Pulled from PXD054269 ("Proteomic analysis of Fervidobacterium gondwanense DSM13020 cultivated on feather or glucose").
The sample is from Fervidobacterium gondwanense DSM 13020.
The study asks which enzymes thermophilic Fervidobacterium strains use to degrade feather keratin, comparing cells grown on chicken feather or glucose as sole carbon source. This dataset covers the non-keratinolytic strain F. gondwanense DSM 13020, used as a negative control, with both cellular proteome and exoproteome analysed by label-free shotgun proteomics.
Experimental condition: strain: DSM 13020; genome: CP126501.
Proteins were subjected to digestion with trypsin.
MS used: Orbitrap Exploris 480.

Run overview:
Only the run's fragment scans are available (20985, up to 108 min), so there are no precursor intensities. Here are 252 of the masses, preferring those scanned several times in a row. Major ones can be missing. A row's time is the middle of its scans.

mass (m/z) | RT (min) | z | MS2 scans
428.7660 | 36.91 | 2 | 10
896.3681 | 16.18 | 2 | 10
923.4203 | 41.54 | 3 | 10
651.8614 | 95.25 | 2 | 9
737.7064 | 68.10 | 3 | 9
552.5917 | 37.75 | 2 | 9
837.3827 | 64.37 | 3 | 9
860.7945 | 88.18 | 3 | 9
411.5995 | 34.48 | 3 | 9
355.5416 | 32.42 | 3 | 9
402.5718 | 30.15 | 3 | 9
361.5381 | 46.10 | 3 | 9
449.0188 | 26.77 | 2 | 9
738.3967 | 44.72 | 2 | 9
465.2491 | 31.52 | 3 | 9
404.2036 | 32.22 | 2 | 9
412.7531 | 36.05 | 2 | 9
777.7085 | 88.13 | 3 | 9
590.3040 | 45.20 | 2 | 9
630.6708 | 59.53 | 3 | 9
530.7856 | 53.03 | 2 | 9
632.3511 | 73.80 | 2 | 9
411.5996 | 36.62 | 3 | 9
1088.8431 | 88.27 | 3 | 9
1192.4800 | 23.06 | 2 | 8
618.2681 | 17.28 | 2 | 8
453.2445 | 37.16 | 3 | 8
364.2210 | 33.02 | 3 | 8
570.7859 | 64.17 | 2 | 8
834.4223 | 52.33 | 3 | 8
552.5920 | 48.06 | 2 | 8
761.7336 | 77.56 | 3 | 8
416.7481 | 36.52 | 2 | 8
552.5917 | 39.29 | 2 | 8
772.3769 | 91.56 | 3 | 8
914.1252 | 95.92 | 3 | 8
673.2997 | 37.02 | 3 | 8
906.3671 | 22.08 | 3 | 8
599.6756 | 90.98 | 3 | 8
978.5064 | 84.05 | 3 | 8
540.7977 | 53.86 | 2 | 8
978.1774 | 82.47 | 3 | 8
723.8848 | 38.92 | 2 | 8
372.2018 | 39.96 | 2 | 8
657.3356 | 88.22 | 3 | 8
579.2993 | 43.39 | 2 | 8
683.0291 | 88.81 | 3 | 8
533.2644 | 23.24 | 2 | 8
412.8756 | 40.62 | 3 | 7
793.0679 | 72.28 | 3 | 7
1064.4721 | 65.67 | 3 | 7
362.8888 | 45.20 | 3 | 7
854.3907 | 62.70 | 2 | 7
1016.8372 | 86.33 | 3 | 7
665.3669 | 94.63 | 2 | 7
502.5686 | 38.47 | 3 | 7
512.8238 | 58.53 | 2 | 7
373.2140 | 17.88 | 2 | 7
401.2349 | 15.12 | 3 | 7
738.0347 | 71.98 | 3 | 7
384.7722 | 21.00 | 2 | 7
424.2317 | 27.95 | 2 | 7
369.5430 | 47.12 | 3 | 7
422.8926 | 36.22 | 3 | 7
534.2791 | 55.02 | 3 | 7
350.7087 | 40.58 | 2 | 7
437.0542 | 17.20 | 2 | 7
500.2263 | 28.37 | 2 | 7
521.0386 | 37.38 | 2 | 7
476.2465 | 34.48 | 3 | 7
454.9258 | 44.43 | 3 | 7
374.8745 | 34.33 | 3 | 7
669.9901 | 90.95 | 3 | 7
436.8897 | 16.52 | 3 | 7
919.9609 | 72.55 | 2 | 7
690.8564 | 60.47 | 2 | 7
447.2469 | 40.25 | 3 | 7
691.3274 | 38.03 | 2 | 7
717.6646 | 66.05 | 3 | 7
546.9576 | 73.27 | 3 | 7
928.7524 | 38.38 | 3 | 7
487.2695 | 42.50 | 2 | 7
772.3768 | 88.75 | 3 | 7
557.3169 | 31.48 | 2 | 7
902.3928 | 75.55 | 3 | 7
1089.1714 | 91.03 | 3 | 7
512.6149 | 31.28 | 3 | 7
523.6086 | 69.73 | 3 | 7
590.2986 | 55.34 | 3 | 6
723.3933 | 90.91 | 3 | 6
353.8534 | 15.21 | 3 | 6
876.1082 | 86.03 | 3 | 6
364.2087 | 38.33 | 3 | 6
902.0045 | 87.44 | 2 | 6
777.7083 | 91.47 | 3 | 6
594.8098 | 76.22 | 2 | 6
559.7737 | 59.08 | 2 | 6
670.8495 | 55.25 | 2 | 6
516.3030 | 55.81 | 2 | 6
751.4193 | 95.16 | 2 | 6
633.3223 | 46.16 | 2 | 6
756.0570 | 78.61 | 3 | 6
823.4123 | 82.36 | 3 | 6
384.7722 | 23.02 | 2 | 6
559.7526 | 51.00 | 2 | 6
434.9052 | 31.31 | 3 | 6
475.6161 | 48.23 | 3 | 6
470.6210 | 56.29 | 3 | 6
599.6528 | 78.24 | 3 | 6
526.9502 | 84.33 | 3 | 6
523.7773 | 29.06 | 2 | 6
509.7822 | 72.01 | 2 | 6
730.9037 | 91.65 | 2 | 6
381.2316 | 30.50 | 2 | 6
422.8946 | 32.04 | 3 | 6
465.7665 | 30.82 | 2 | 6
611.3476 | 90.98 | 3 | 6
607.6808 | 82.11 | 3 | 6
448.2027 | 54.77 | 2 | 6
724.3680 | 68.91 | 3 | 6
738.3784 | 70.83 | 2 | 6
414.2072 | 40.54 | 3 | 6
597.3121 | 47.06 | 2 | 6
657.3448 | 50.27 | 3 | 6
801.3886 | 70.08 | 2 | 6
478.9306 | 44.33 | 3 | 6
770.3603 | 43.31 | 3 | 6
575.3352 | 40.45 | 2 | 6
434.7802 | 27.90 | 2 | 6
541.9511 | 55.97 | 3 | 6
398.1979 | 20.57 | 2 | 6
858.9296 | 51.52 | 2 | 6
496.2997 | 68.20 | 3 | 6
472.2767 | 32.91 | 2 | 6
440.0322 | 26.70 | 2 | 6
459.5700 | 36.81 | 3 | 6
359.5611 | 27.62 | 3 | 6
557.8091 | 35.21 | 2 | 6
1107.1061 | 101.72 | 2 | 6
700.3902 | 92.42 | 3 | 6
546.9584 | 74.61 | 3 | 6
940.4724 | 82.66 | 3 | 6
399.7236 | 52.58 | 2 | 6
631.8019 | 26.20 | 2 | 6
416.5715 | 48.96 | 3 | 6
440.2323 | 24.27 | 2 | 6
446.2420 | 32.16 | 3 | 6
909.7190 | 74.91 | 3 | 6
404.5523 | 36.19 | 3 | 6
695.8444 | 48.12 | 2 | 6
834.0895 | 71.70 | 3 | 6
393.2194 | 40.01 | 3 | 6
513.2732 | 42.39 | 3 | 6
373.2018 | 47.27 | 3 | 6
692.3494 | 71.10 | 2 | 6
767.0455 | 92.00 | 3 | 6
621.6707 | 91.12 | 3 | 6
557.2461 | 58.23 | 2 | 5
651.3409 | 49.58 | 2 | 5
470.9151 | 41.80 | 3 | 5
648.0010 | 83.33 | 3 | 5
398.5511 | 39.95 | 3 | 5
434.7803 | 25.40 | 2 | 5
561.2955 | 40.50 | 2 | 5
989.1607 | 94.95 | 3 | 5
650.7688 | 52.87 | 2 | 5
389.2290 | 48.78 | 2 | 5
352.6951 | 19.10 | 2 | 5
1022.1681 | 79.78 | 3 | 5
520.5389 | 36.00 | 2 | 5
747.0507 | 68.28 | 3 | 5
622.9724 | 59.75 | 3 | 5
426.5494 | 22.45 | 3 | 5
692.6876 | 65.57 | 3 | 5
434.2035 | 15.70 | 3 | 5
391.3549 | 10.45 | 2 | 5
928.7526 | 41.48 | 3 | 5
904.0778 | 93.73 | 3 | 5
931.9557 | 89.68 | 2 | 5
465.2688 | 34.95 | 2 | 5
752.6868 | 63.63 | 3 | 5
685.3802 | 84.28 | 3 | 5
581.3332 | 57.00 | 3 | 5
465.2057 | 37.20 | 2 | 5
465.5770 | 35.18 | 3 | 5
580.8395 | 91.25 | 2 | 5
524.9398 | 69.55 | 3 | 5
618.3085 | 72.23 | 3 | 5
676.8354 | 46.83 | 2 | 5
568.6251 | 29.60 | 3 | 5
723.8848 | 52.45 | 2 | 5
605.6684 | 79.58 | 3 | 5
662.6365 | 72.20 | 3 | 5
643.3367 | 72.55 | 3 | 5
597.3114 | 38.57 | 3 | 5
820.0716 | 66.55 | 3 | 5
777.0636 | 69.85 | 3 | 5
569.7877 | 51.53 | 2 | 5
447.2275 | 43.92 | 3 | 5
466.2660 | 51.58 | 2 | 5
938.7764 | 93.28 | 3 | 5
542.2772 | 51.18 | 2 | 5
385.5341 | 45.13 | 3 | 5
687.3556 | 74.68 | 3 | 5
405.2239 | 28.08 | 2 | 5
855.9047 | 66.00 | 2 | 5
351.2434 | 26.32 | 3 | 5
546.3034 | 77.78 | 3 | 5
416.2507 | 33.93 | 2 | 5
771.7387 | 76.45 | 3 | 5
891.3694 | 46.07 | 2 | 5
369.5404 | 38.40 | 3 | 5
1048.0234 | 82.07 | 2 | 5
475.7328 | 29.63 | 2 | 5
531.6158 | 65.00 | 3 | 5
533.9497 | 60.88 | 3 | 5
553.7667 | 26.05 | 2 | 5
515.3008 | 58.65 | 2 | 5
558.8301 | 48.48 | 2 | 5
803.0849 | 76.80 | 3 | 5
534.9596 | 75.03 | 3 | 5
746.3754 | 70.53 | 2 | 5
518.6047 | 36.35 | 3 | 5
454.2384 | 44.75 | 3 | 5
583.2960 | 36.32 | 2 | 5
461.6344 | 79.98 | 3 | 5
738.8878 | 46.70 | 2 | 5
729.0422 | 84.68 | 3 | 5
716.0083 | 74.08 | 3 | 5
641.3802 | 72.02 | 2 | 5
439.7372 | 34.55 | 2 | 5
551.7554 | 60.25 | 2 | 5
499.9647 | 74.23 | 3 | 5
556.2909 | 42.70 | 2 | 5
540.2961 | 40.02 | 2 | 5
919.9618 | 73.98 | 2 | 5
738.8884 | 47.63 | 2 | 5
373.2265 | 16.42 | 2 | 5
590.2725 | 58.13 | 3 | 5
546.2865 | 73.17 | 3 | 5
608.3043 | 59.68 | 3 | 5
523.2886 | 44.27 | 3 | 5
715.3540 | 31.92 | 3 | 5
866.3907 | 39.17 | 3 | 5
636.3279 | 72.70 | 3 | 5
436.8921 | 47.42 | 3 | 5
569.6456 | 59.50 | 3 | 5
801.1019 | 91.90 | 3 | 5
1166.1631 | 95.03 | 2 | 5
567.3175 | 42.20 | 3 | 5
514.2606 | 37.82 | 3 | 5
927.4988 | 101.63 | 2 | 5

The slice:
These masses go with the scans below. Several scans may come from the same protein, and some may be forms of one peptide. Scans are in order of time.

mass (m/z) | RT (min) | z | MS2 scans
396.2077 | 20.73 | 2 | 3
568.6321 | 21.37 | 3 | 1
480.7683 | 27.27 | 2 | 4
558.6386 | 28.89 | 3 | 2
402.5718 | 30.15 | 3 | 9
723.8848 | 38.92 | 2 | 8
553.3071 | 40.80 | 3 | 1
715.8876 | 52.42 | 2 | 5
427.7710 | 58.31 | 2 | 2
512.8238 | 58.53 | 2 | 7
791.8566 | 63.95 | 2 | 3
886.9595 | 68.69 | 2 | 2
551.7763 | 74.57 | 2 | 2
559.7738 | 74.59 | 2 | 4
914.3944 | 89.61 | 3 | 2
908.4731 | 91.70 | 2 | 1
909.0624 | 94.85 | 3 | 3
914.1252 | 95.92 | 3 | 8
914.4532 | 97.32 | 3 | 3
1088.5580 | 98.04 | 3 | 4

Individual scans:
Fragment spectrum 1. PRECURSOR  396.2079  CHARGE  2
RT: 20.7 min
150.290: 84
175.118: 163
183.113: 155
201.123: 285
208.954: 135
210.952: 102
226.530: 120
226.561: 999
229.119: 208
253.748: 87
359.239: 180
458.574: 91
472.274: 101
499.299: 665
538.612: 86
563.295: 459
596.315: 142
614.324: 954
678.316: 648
Best hit: LDGM(+15.99)ALR (confidence 99%)
Annotated peaks: 175.118 y1, 359.239 y3, 563.295 y5, 678.316 y6, 229.119 b2, 499.299 y5-CH4SO, 614.324 y6-CH4SO, 201.123 a2

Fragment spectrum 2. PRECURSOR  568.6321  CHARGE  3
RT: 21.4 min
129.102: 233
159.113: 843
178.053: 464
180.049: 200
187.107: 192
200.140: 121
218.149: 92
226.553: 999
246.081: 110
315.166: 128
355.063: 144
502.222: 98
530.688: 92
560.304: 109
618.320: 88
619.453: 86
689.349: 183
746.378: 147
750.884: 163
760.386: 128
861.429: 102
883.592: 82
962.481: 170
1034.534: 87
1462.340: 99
Best hit: SVQVEKATTAEEVNAK (confidence 99%)
Annotated peaks: 218.149 y2, 560.304 y5, 689.349 y6, 760.386 y7, 861.429 y8, 962.481 y9, 187.107 b2, 315.166 b3, 129.102 y1-H2O, 200.140 y2-H2O, 750.884 y14-NH3(2+), 159.113 a2

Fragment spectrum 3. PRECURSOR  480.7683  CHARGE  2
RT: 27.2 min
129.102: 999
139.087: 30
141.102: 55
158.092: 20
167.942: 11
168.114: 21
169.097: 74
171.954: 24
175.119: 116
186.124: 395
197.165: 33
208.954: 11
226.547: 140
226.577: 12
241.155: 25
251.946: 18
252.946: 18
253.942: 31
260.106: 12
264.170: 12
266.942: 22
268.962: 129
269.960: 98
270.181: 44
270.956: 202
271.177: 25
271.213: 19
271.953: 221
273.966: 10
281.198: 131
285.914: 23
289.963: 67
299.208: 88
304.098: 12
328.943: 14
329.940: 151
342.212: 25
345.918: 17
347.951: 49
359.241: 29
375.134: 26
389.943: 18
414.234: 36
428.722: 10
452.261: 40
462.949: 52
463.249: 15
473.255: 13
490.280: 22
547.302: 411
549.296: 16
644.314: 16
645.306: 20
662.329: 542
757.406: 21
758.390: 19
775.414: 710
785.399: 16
Best hit: GKLDGMALR (confidence 99%)
Annotated peaks: 175.119 y1, 359.241 y3, 490.280 y4, 547.302 y5, 662.329 y6, 775.414 y7, 452.261 y8(2+), 186.124 b2, 299.208 b3, 414.234 b4, 158.092 y1-NH3, 271.177 y2-NH3, 342.212 y3-NH3, 473.255 y4-NH3, 644.314 y6-H2O, 645.306 y6-NH3, 757.406 y7-H2O, 758.390 y7-NH3, 168.114 b2-H2O, 169.097 b2-NH3, 281.198 b3-H2O, 271.213 a3, 260.106 GMA internal, 304.098 DGM internal, 375.134 DGMA internal

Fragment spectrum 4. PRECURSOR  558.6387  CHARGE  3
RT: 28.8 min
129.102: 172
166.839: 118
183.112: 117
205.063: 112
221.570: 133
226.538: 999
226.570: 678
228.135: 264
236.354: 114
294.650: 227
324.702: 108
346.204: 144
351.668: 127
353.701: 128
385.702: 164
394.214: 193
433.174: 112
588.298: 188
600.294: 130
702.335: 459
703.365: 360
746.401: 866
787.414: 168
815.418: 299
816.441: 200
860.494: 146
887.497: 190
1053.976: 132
Best hit: ARAAAM(+15.99)NIIPTTTGAAK (confidence 90%)
Annotated peaks: 346.204 y4, 746.401 y8, 588.298 b6, 294.650 b6(2+), 702.335 b7, 351.668 b7(2+), 815.418 b8, 129.102 y1-H2O

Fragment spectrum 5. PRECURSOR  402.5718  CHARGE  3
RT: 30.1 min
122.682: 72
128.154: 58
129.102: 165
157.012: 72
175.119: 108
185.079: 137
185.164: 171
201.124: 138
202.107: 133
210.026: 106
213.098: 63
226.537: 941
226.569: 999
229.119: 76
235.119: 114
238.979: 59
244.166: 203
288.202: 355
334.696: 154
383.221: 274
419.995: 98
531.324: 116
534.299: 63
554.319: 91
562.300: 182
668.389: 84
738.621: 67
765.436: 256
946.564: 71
Best hit: VLDLPHKDLR (confidence 99%)
Annotated peaks: 175.119 y1, 288.202 y2, 531.324 y4, 668.389 y5, 334.696 y5(2+), 765.436 y6, 383.221 y6(2+), 185.164 a2

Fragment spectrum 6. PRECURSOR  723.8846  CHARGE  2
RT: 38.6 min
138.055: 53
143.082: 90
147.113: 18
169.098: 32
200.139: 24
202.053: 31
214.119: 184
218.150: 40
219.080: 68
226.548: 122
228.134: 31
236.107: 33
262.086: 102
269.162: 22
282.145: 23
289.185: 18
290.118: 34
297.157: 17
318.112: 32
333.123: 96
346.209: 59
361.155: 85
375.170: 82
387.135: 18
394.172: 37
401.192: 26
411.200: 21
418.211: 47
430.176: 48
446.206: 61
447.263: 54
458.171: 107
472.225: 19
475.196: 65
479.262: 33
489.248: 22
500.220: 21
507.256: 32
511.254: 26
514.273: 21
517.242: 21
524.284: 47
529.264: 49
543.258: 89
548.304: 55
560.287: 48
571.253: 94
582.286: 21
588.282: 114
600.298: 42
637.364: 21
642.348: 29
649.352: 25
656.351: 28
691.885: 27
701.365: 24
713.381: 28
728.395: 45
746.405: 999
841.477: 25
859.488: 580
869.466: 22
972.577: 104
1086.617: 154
Compared with scan 4, the neutral mass is about 227.14 Da lighter. Recurring here: scan 4's y4 and y8. Shifted by that mass: that scan's b6 to 361.155 (b4 here), b7 to 475.196 (b5 here), b8 to 588.282 (b6 here).
Best hit: AAAM(+15.99)NIIPTTTGAAK (confidence 99%)
Annotated peaks: 147.113 y1, 218.150 y2, 289.185 y3, 346.209 y4, 548.304 y6, 649.352 y7, 746.405 y8, 859.488 y9, 972.577 y10, 1086.617 y11, 143.082 b2, 214.119 b3, 361.155 b4, 475.196 b5, 588.282 b6, 701.365 b7, 200.139 y2-H2O, 728.395 y8-H2O, 841.477 y9-H2O, 297.157 b4-CH4SO, 411.200 b5-CH4SO, 458.171 b5-NH3, 524.284 b6-CH4SO, 571.253 b6-NH3, 637.364 b7-CH4SO, 560.287 a6, 691.885 parent-CH4SO(2+), 219.080 AM(+15.99) internal, 228.134 NI internal, 262.086 M(+15.99)N internal, 290.118 AAM(+15.99) internal, 333.123 AM(+15.99)N internal, 375.170 M(+15.99)NI internal, 446.206 AM(+15.99)NI internal, 529.264 PTTTGA internal

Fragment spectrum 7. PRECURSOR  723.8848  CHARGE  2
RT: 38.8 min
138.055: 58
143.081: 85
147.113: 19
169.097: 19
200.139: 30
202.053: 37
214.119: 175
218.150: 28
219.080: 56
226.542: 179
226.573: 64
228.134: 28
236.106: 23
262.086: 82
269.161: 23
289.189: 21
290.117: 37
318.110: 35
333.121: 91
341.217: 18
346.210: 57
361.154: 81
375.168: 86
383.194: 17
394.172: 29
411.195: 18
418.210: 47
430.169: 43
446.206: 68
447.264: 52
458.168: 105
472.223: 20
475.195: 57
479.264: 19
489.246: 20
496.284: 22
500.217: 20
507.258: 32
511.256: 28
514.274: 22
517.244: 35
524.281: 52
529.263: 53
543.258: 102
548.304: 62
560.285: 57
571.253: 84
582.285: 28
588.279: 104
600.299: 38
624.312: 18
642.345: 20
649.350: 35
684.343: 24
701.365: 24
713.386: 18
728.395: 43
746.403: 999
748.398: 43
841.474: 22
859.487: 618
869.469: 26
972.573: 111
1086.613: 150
Same precursor as scan 6 and at about the same time. Recurring here: that scan's y3, y4, y6, y7, y8, y9, y10 and y11.
Best hit: AAAM(+15.99)NIIPTTTGAAK (confidence 99%)
Annotated peaks: 147.113 y1, 218.150 y2, 289.189 y3, 346.210 y4, 548.304 y6, 649.350 y7, 746.403 y8, 859.487 y9, 972.573 y10, 1086.613 y11, 143.081 b2, 214.119 b3, 361.154 b4, 475.195 b5, 588.279 b6, 701.365 b7, 200.139 y2-H2O, 728.395 y8-H2O, 841.474 y9-H2O, 411.195 b5-CH4SO, 458.168 b5-NH3, 524.281 b6-CH4SO, 571.253 b6-NH3, 684.343 b7-NH3, 560.285 a6, 219.080 AM(+15.99) internal, 228.134 NI internal, 262.086 M(+15.99)N internal, 290.117 AAM(+15.99) internal, 333.121 AM(+15.99)N internal, 341.217 NII internal, 375.168 M(+15.99)NI internal, 446.206 AM(+15.99)NI internal, 529.263 PTTTGA internal

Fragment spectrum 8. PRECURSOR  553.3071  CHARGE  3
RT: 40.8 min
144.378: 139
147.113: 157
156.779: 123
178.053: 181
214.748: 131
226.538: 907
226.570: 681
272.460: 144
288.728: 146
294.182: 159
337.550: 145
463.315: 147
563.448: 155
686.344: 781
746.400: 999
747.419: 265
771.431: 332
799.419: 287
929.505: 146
Against scan 4, the neutral mass is about 15.99 Da lighter. Shared peaks include scan 4's y8. Moved by the same mass: scan 4's b7 to 686.344, b8 to 799.419.
Best hit: ARAAAMNIIPTTTGAAK (confidence 90%)
Annotated peaks: 147.113 y1, 746.400 y8, 686.344 b7, 799.419 b8, 771.431 a8

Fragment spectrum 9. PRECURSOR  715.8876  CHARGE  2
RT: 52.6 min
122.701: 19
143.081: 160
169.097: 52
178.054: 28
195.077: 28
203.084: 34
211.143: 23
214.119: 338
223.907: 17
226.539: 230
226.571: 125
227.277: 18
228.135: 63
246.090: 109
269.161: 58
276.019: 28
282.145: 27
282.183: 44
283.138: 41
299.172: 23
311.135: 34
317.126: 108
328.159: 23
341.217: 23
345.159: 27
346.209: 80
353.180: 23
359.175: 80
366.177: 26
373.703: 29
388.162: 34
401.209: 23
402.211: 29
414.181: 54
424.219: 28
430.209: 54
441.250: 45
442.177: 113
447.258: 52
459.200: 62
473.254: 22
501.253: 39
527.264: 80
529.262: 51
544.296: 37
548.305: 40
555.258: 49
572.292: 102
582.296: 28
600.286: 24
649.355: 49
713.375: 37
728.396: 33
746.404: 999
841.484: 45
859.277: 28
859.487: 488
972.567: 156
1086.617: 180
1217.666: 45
Against scan 6, this peptide measures about 15.99 Da lighter. The peaks in common include that scan's b3, y4, y6, y7, y8, y9, y10 and y11. Shifted by that mass: scan 6's b4 to 345.159, b5 to 459.200, b6 to 572.292.
Best hit: AAAMNIIPTTTGAAK (confidence 99%)
Annotated peaks: 346.209 y4, 447.258 y5, 548.305 y6, 649.355 y7, 746.404 y8, 373.703 y8(2+), 859.487 y9, 972.567 y10, 1086.617 y11, 1217.666 y12, 143.081 b2, 214.119 b3, 345.159 b4, 459.200 b5, 572.292 b6, 728.396 y8-H2O, 841.484 y9-H2O, 442.177 b5-NH3, 555.258 b6-NH3, 203.084 AM internal, 211.143 IP internal, 228.135 NI internal, 246.090 MN internal, 317.126 AMN internal, 341.217 NII internal, 359.175 MNI internal, 388.162 AAMN internal, 430.209 AMNI internal, 529.262 PTTTGA internal

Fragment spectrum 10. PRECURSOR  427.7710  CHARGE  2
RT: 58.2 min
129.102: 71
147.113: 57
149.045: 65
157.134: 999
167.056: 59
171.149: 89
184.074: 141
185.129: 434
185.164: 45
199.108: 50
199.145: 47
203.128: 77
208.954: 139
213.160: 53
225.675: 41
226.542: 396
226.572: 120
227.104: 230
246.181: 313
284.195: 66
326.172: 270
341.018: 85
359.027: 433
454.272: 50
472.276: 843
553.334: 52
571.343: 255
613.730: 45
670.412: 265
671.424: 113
Best hit: ALVVPEVK (confidence 99%)
Annotated peaks: 147.113 y1, 246.181 y2, 472.276 y4, 571.343 y5, 670.412 y6, 185.129 b2, 284.195 b3, 129.102 y1-H2O, 553.334 y5-H2O, 157.134 a2, 171.149 VV-CO internal, 185.164 LV-CO internal, 199.108 PE-CO internal, 199.145 VV internal, 213.160 LV internal, 227.104 PE internal, 326.172 VPE internal

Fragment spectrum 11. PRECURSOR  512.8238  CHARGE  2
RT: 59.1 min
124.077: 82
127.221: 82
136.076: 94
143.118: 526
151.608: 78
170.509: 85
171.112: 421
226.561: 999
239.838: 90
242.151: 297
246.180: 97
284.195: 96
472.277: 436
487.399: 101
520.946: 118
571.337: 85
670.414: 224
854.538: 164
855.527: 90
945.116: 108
Relative to scan 10, the neutral mass is about 170.11 Da heavier. The peaks in common include scan 10's y2, y4, y5 and y6.
Best hit: AVALVVPEVK (confidence 99%)
Annotated peaks: 246.180 y2, 472.277 y4, 571.337 y5, 670.414 y6, 854.538 y8, 171.112 b2, 242.151 b3, 143.118 a2, 284.195 VAL internal

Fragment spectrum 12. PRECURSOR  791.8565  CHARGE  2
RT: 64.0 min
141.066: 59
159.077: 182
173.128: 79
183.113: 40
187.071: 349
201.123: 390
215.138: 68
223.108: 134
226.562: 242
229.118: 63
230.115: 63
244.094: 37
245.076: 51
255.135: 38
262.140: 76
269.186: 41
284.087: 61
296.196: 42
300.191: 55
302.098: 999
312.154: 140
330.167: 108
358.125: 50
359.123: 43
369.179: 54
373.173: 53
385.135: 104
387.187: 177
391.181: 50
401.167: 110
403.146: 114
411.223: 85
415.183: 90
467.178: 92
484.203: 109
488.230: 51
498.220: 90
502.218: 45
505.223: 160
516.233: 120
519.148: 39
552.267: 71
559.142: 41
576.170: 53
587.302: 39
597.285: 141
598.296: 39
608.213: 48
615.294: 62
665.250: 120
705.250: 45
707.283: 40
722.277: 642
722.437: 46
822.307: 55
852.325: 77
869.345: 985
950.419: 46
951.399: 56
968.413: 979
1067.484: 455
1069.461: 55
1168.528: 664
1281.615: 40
Best hit: GEDITVVFGC(+57.02)NEDK (confidence 99%)
Annotated peaks: 262.140 y2, 391.181 y3, 505.223 y4, 665.250 y5, 722.277 y6, 869.345 y7, 968.413 y8, 1067.484 y9, 1168.528 y10, 1281.615 y11, 187.071 b2, 302.098 b3, 415.183 b4, 516.233 b5, 615.294 b6, 373.173 y3-H2O, 705.250 y6-NH3, 852.325 y7-NH3, 284.087 b3-H2O, 498.220 b5-H2O, 597.285 b6-H2O, 159.077 a2, 387.187 a4, 587.302 a6, 173.128 TV-CO internal, 183.113 TV-H2O internal, 201.123 TV internal, 215.138 IT internal, 229.118 DI internal, 244.094 NE internal, 245.076 ED internal, 300.191 TVV internal, 312.154 DIT-H2O internal, 330.167 DIT internal, 359.123 NED internal, 519.148 C(+57.02)NED internal

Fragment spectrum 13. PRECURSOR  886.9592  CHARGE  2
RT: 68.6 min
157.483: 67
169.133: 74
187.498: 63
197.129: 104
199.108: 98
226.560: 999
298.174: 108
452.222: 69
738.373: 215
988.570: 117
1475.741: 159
Best hit: VPTPDGSMSVLSVQVEK (confidence 60%) / something unlisted (confidence 40%)
Annotated peaks: 988.570 y9, 1475.741 y14, 738.373 y14(2+), 197.129 b2, 298.174 b3, 169.133 a2

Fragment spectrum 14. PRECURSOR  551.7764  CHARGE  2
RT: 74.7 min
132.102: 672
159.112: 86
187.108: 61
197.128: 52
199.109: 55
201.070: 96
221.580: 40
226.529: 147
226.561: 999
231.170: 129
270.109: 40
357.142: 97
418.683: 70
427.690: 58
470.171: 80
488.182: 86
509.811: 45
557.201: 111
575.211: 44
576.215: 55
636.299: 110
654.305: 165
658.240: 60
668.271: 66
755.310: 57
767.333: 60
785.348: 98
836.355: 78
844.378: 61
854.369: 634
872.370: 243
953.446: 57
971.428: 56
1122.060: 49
Best hit: VPTPDGSMSVL (confidence 99%)
Annotated peaks: 132.102 y1, 231.170 y2, 197.128 b2, 654.305 b7, 785.348 b8, 872.370 b9, 636.299 b7-H2O, 767.333 b8-H2O, 854.369 b9-H2O, 953.446 b10-H2O, 844.378 a9, 159.112 SV-CO internal, 187.108 SV internal, 199.109 PT internal, 270.109 PDG internal, 357.142 PDGS internal, 488.182 PDGSM internal, 575.211 PDGSMS internal

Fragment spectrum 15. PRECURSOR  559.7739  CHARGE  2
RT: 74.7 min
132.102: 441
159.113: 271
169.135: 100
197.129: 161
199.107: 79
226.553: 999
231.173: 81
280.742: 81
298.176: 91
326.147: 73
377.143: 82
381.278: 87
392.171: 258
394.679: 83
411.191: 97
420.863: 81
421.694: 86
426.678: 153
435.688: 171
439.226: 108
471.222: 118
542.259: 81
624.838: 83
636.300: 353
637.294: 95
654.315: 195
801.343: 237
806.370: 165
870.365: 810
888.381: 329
Relative to scan 14, this peptide measures about 16.00 Da heavier. The peaks in common include that scan's b2, b7, y1 and y2. Moved by the same mass: that scan's b8 to 801.343, b9 to 888.381.
Best hit: VPTPDGSM(+15.99)SVL (confidence 98%)
Annotated peaks: 132.102 y1, 231.173 y2, 197.129 b2, 298.176 b3, 654.315 b7, 801.343 b8, 888.381 b9, 636.300 b7-H2O, 870.365 b9-H2O, 169.135 a2, 199.107 PT internal, 411.191 PTPD internal

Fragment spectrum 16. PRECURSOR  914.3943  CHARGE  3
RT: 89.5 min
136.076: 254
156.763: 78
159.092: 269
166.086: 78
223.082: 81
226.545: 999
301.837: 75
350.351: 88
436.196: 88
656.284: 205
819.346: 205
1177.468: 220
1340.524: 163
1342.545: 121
Best hit: VM(+15.99)NGTFVTVYSWYDNEYGYTC(+57.02)R (confidence 60%) / something unlisted (confidence 40%)
Annotated peaks: 436.196 y3, 656.284 y5, 819.346 y6, 1177.468 y9, 1340.524 y10, 136.076 imm Y, 159.092 imm W

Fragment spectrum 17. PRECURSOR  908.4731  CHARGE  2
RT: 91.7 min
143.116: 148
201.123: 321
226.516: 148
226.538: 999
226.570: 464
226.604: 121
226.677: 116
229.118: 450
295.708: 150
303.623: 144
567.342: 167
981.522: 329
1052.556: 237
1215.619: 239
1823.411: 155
Best hit: DIIGTTYAGIYDATLTK (confidence 90%)
Annotated peaks: 981.522 y9, 1052.556 y10, 1215.619 y11, 229.118 b2, 201.123 a2

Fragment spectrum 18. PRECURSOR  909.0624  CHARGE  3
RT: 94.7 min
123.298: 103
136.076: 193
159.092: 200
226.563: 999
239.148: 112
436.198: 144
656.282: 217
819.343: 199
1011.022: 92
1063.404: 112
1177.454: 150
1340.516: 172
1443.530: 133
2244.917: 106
Best hit: VMNGTFVTVYSWYDNEYGYTC(+57.02)R (confidence 60%) / something unlisted (confidence 40%)
Annotated peaks: 436.198 y3, 656.282 y5, 819.343 y6, 1177.454 y9, 1340.516 y10, 136.076 imm Y, 159.092 imm W

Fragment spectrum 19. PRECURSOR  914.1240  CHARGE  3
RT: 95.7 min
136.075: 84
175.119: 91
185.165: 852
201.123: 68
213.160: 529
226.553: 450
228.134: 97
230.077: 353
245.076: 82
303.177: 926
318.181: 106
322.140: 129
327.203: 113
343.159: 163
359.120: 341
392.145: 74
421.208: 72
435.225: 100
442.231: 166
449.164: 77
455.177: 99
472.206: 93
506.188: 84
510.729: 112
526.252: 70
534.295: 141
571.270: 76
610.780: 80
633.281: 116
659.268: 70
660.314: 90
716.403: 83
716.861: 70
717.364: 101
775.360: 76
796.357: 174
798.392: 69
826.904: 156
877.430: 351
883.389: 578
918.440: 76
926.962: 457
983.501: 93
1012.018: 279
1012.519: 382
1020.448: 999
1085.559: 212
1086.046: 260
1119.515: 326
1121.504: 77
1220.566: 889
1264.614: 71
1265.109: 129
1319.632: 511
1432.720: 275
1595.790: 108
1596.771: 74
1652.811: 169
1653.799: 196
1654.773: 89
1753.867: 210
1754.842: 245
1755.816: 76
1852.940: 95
Best hit: VLNDEFGIVTGYLVTVHSYTNDQR (confidence 99%)
Annotated peaks: 175.119 y1, 303.177 y2, 796.357 y6, 883.389 y7, 1020.448 y8, 510.729 y8(2+), 1119.515 y9, 1220.566 y10, 610.780 y10(2+), 1319.632 y11, 660.314 y11(2+), 1432.720 y12, 716.861 y12(2+), 1595.790 y13, 798.392 y13(2+), 1652.811 y14, 826.904 y14(2+), 1753.867 y15, 877.430 y15(2+), 1852.940 y16, 926.962 y16(2+), 983.501 y17(2+), 1012.018 y18(2+), 1085.559 y19(2+), 1264.614 y22(2+), 213.160 b2, 327.203 b3, 442.231 b4, 571.270 b5, 775.360 b7, 918.440 y16-NH3(2+), 185.165 a2, 201.123 VT internal, 228.134 LN internal, 230.077 ND internal, 245.076 DE internal, 318.181 FGI internal, 322.140 TGY internal, 343.159 LND internal, 359.120 NDE internal, 392.145 DEF internal, 421.208 VTGY internal, 435.225 TGYL internal, 449.164 DEFG internal, 472.206 LNDE internal, 506.188 NDEF internal, 136.075 imm Y, 717.364 y12(2+) 13C, 1012.519 y18(2+) 13C, 1265.109 y22(2+) 13C

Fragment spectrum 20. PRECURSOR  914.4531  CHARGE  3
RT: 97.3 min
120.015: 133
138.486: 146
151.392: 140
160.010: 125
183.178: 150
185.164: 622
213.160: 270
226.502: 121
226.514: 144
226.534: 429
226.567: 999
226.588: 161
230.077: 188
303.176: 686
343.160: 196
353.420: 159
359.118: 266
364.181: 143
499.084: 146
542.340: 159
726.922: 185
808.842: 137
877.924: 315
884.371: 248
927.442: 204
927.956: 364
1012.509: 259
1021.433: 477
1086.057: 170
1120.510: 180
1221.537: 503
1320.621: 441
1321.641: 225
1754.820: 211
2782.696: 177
Against scan 19, the neutral mass is about 0.99 Da heavier. The peaks in common include that scan's b2 and y2. Moved by the same mass: scan 19's y7 to 884.371, y8 to 1021.433, y9 to 1120.510, y10 to 1221.537, y11 to 1320.621.
Best hit: VLNDEFGIVTGYLVTVHSYTN(+0.98)DQR (confidence 90%)
Annotated peaks: 303.176 y2, 884.371 y7, 1021.433 y8, 1120.510 y9, 1221.537 y10, 1320.621 y11, 1754.820 y15, 877.924 y15(2+), 927.442 y16(2+), 1012.509 y18(2+), 1086.057 y19(2+), 1321.641 y23(2+), 213.160 b2, 185.164 a2, 230.077 ND internal, 343.160 LND internal, 359.118 NDE internal

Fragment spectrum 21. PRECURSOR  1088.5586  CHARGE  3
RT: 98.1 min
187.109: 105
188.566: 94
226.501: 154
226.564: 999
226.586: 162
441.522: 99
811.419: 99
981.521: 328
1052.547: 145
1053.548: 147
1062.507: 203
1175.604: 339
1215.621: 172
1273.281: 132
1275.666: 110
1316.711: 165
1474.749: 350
Against scan 17, this peptide measures about 1447.72 Da heavier. The peaks in common include that scan's y9, y10 and y11.
Best hit: GIIKYNDEEIVSSDIIGTTYAGIYDATLTK (confidence 60%) / something unlisted (confidence 40%)
Annotated peaks: 811.419 y7, 981.521 y9, 1052.547 y10, 1215.621 y11, 1474.749 y14, 1062.507 b9, 1175.604 b10, 187.109 VS internal, 1053.548 y10 13C

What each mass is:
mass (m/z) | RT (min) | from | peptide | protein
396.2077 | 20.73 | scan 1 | LDGM(+15.99)ALR | Glyceraldehyde-3-phosphate dehydrogenase (A0A1M7T5U4)
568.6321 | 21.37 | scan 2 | SVQVEKATTAEEVNAK | Glyceraldehyde-3-phosphate dehydrogenase (A0A1M7T5U4)
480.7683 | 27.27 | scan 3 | GKLDGMALR | Glyceraldehyde-3-phosphate dehydrogenase (A0A1M7T5U4)
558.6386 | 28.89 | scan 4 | ARAAAM(+15.99)NIIPTTTGAAK | Glyceraldehyde-3-phosphate dehydrogenase (A0A1M7T5U4)
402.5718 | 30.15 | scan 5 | VLDLPHKDLR | Glyceraldehyde-3-phosphate dehydrogenase (A0A1M7T5U4)
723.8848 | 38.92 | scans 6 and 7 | AAAM(+15.99)NIIPTTTGAAK | Glyceraldehyde-3-phosphate dehydrogenase (A0A1M7T5U4)
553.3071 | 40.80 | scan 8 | ARAAAMNIIPTTTGAAK | Glyceraldehyde-3-phosphate dehydrogenase (A0A1M7T5U4)
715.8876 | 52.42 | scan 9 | AAAMNIIPTTTGAAK | Glyceraldehyde-3-phosphate dehydrogenase (A0A1M7T5U4)
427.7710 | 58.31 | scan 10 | ALVVPEVK | Glyceraldehyde-3-phosphate dehydrogenase (A0A1M7T5U4)
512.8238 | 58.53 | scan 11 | AVALVVPEVK | Glyceraldehyde-3-phosphate dehydrogenase (A0A1M7T5U4)
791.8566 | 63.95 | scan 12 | GEDITVVFGC(+57.02)NEDK | Glyceraldehyde-3-phosphate dehydrogenase (A0A1M7T5U4)
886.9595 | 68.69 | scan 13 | VPTPDGSMSVLSVQVEK (uncertain) | Glyceraldehyde-3-phosphate dehydrogenase (A0A1M7T5U4), if the peptide is right
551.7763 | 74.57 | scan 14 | VPTPDGSMSVL | Glyceraldehyde-3-phosphate dehydrogenase (A0A1M7T5U4)
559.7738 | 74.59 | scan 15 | VPTPDGSM(+15.99)SVL | Glyceraldehyde-3-phosphate dehydrogenase (A0A1M7T5U4)
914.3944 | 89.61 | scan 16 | VM(+15.99)NGTFVTVYSWYDNEYGYTC(+57.02)R (uncertain) | Glyceraldehyde-3-phosphate dehydrogenase (A0A1M7T5U4), if the peptide is right
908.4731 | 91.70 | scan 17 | DIIGTTYAGIYDATLTK | Glyceraldehyde-3-phosphate dehydrogenase (A0A1M7T5U4)
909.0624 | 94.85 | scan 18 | VMNGTFVTVYSWYDNEYGYTC(+57.02)R (uncertain) | Glyceraldehyde-3-phosphate dehydrogenase (A0A1M7T5U4), if the peptide is right
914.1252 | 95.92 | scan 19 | VLNDEFGIVTGYLVTVHSYTNDQR | Glyceraldehyde-3-phosphate dehydrogenase (A0A1M7T5U4)
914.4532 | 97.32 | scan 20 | VLNDEFGIVTGYLVTVHSYTN(+0.98)DQR | Glyceraldehyde-3-phosphate dehydrogenase (A0A1M7T5U4)
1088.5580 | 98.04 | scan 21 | GIIKYNDEEIVSSDIIGTTYAGIYDATLTK (uncertain) | Glyceraldehyde-3-phosphate dehydrogenase (A0A1M7T5U4), if the peptide is right

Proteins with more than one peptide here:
- Scans 1, 2, 3, 4, 5, 6, 7, 8, 9, 10, 11, 12, 14, 15, 17, 19 and 20: 12 peptides of Glyceraldehyde-3-phosphate dehydrogenase (SAMN02745226_01588, A0A1M7T5U4). These scans cover residues 124-137, 161-194, 196-258 and 282-298 of its 332 residues. Scans 13, 16, 18 and 21 may belong here too.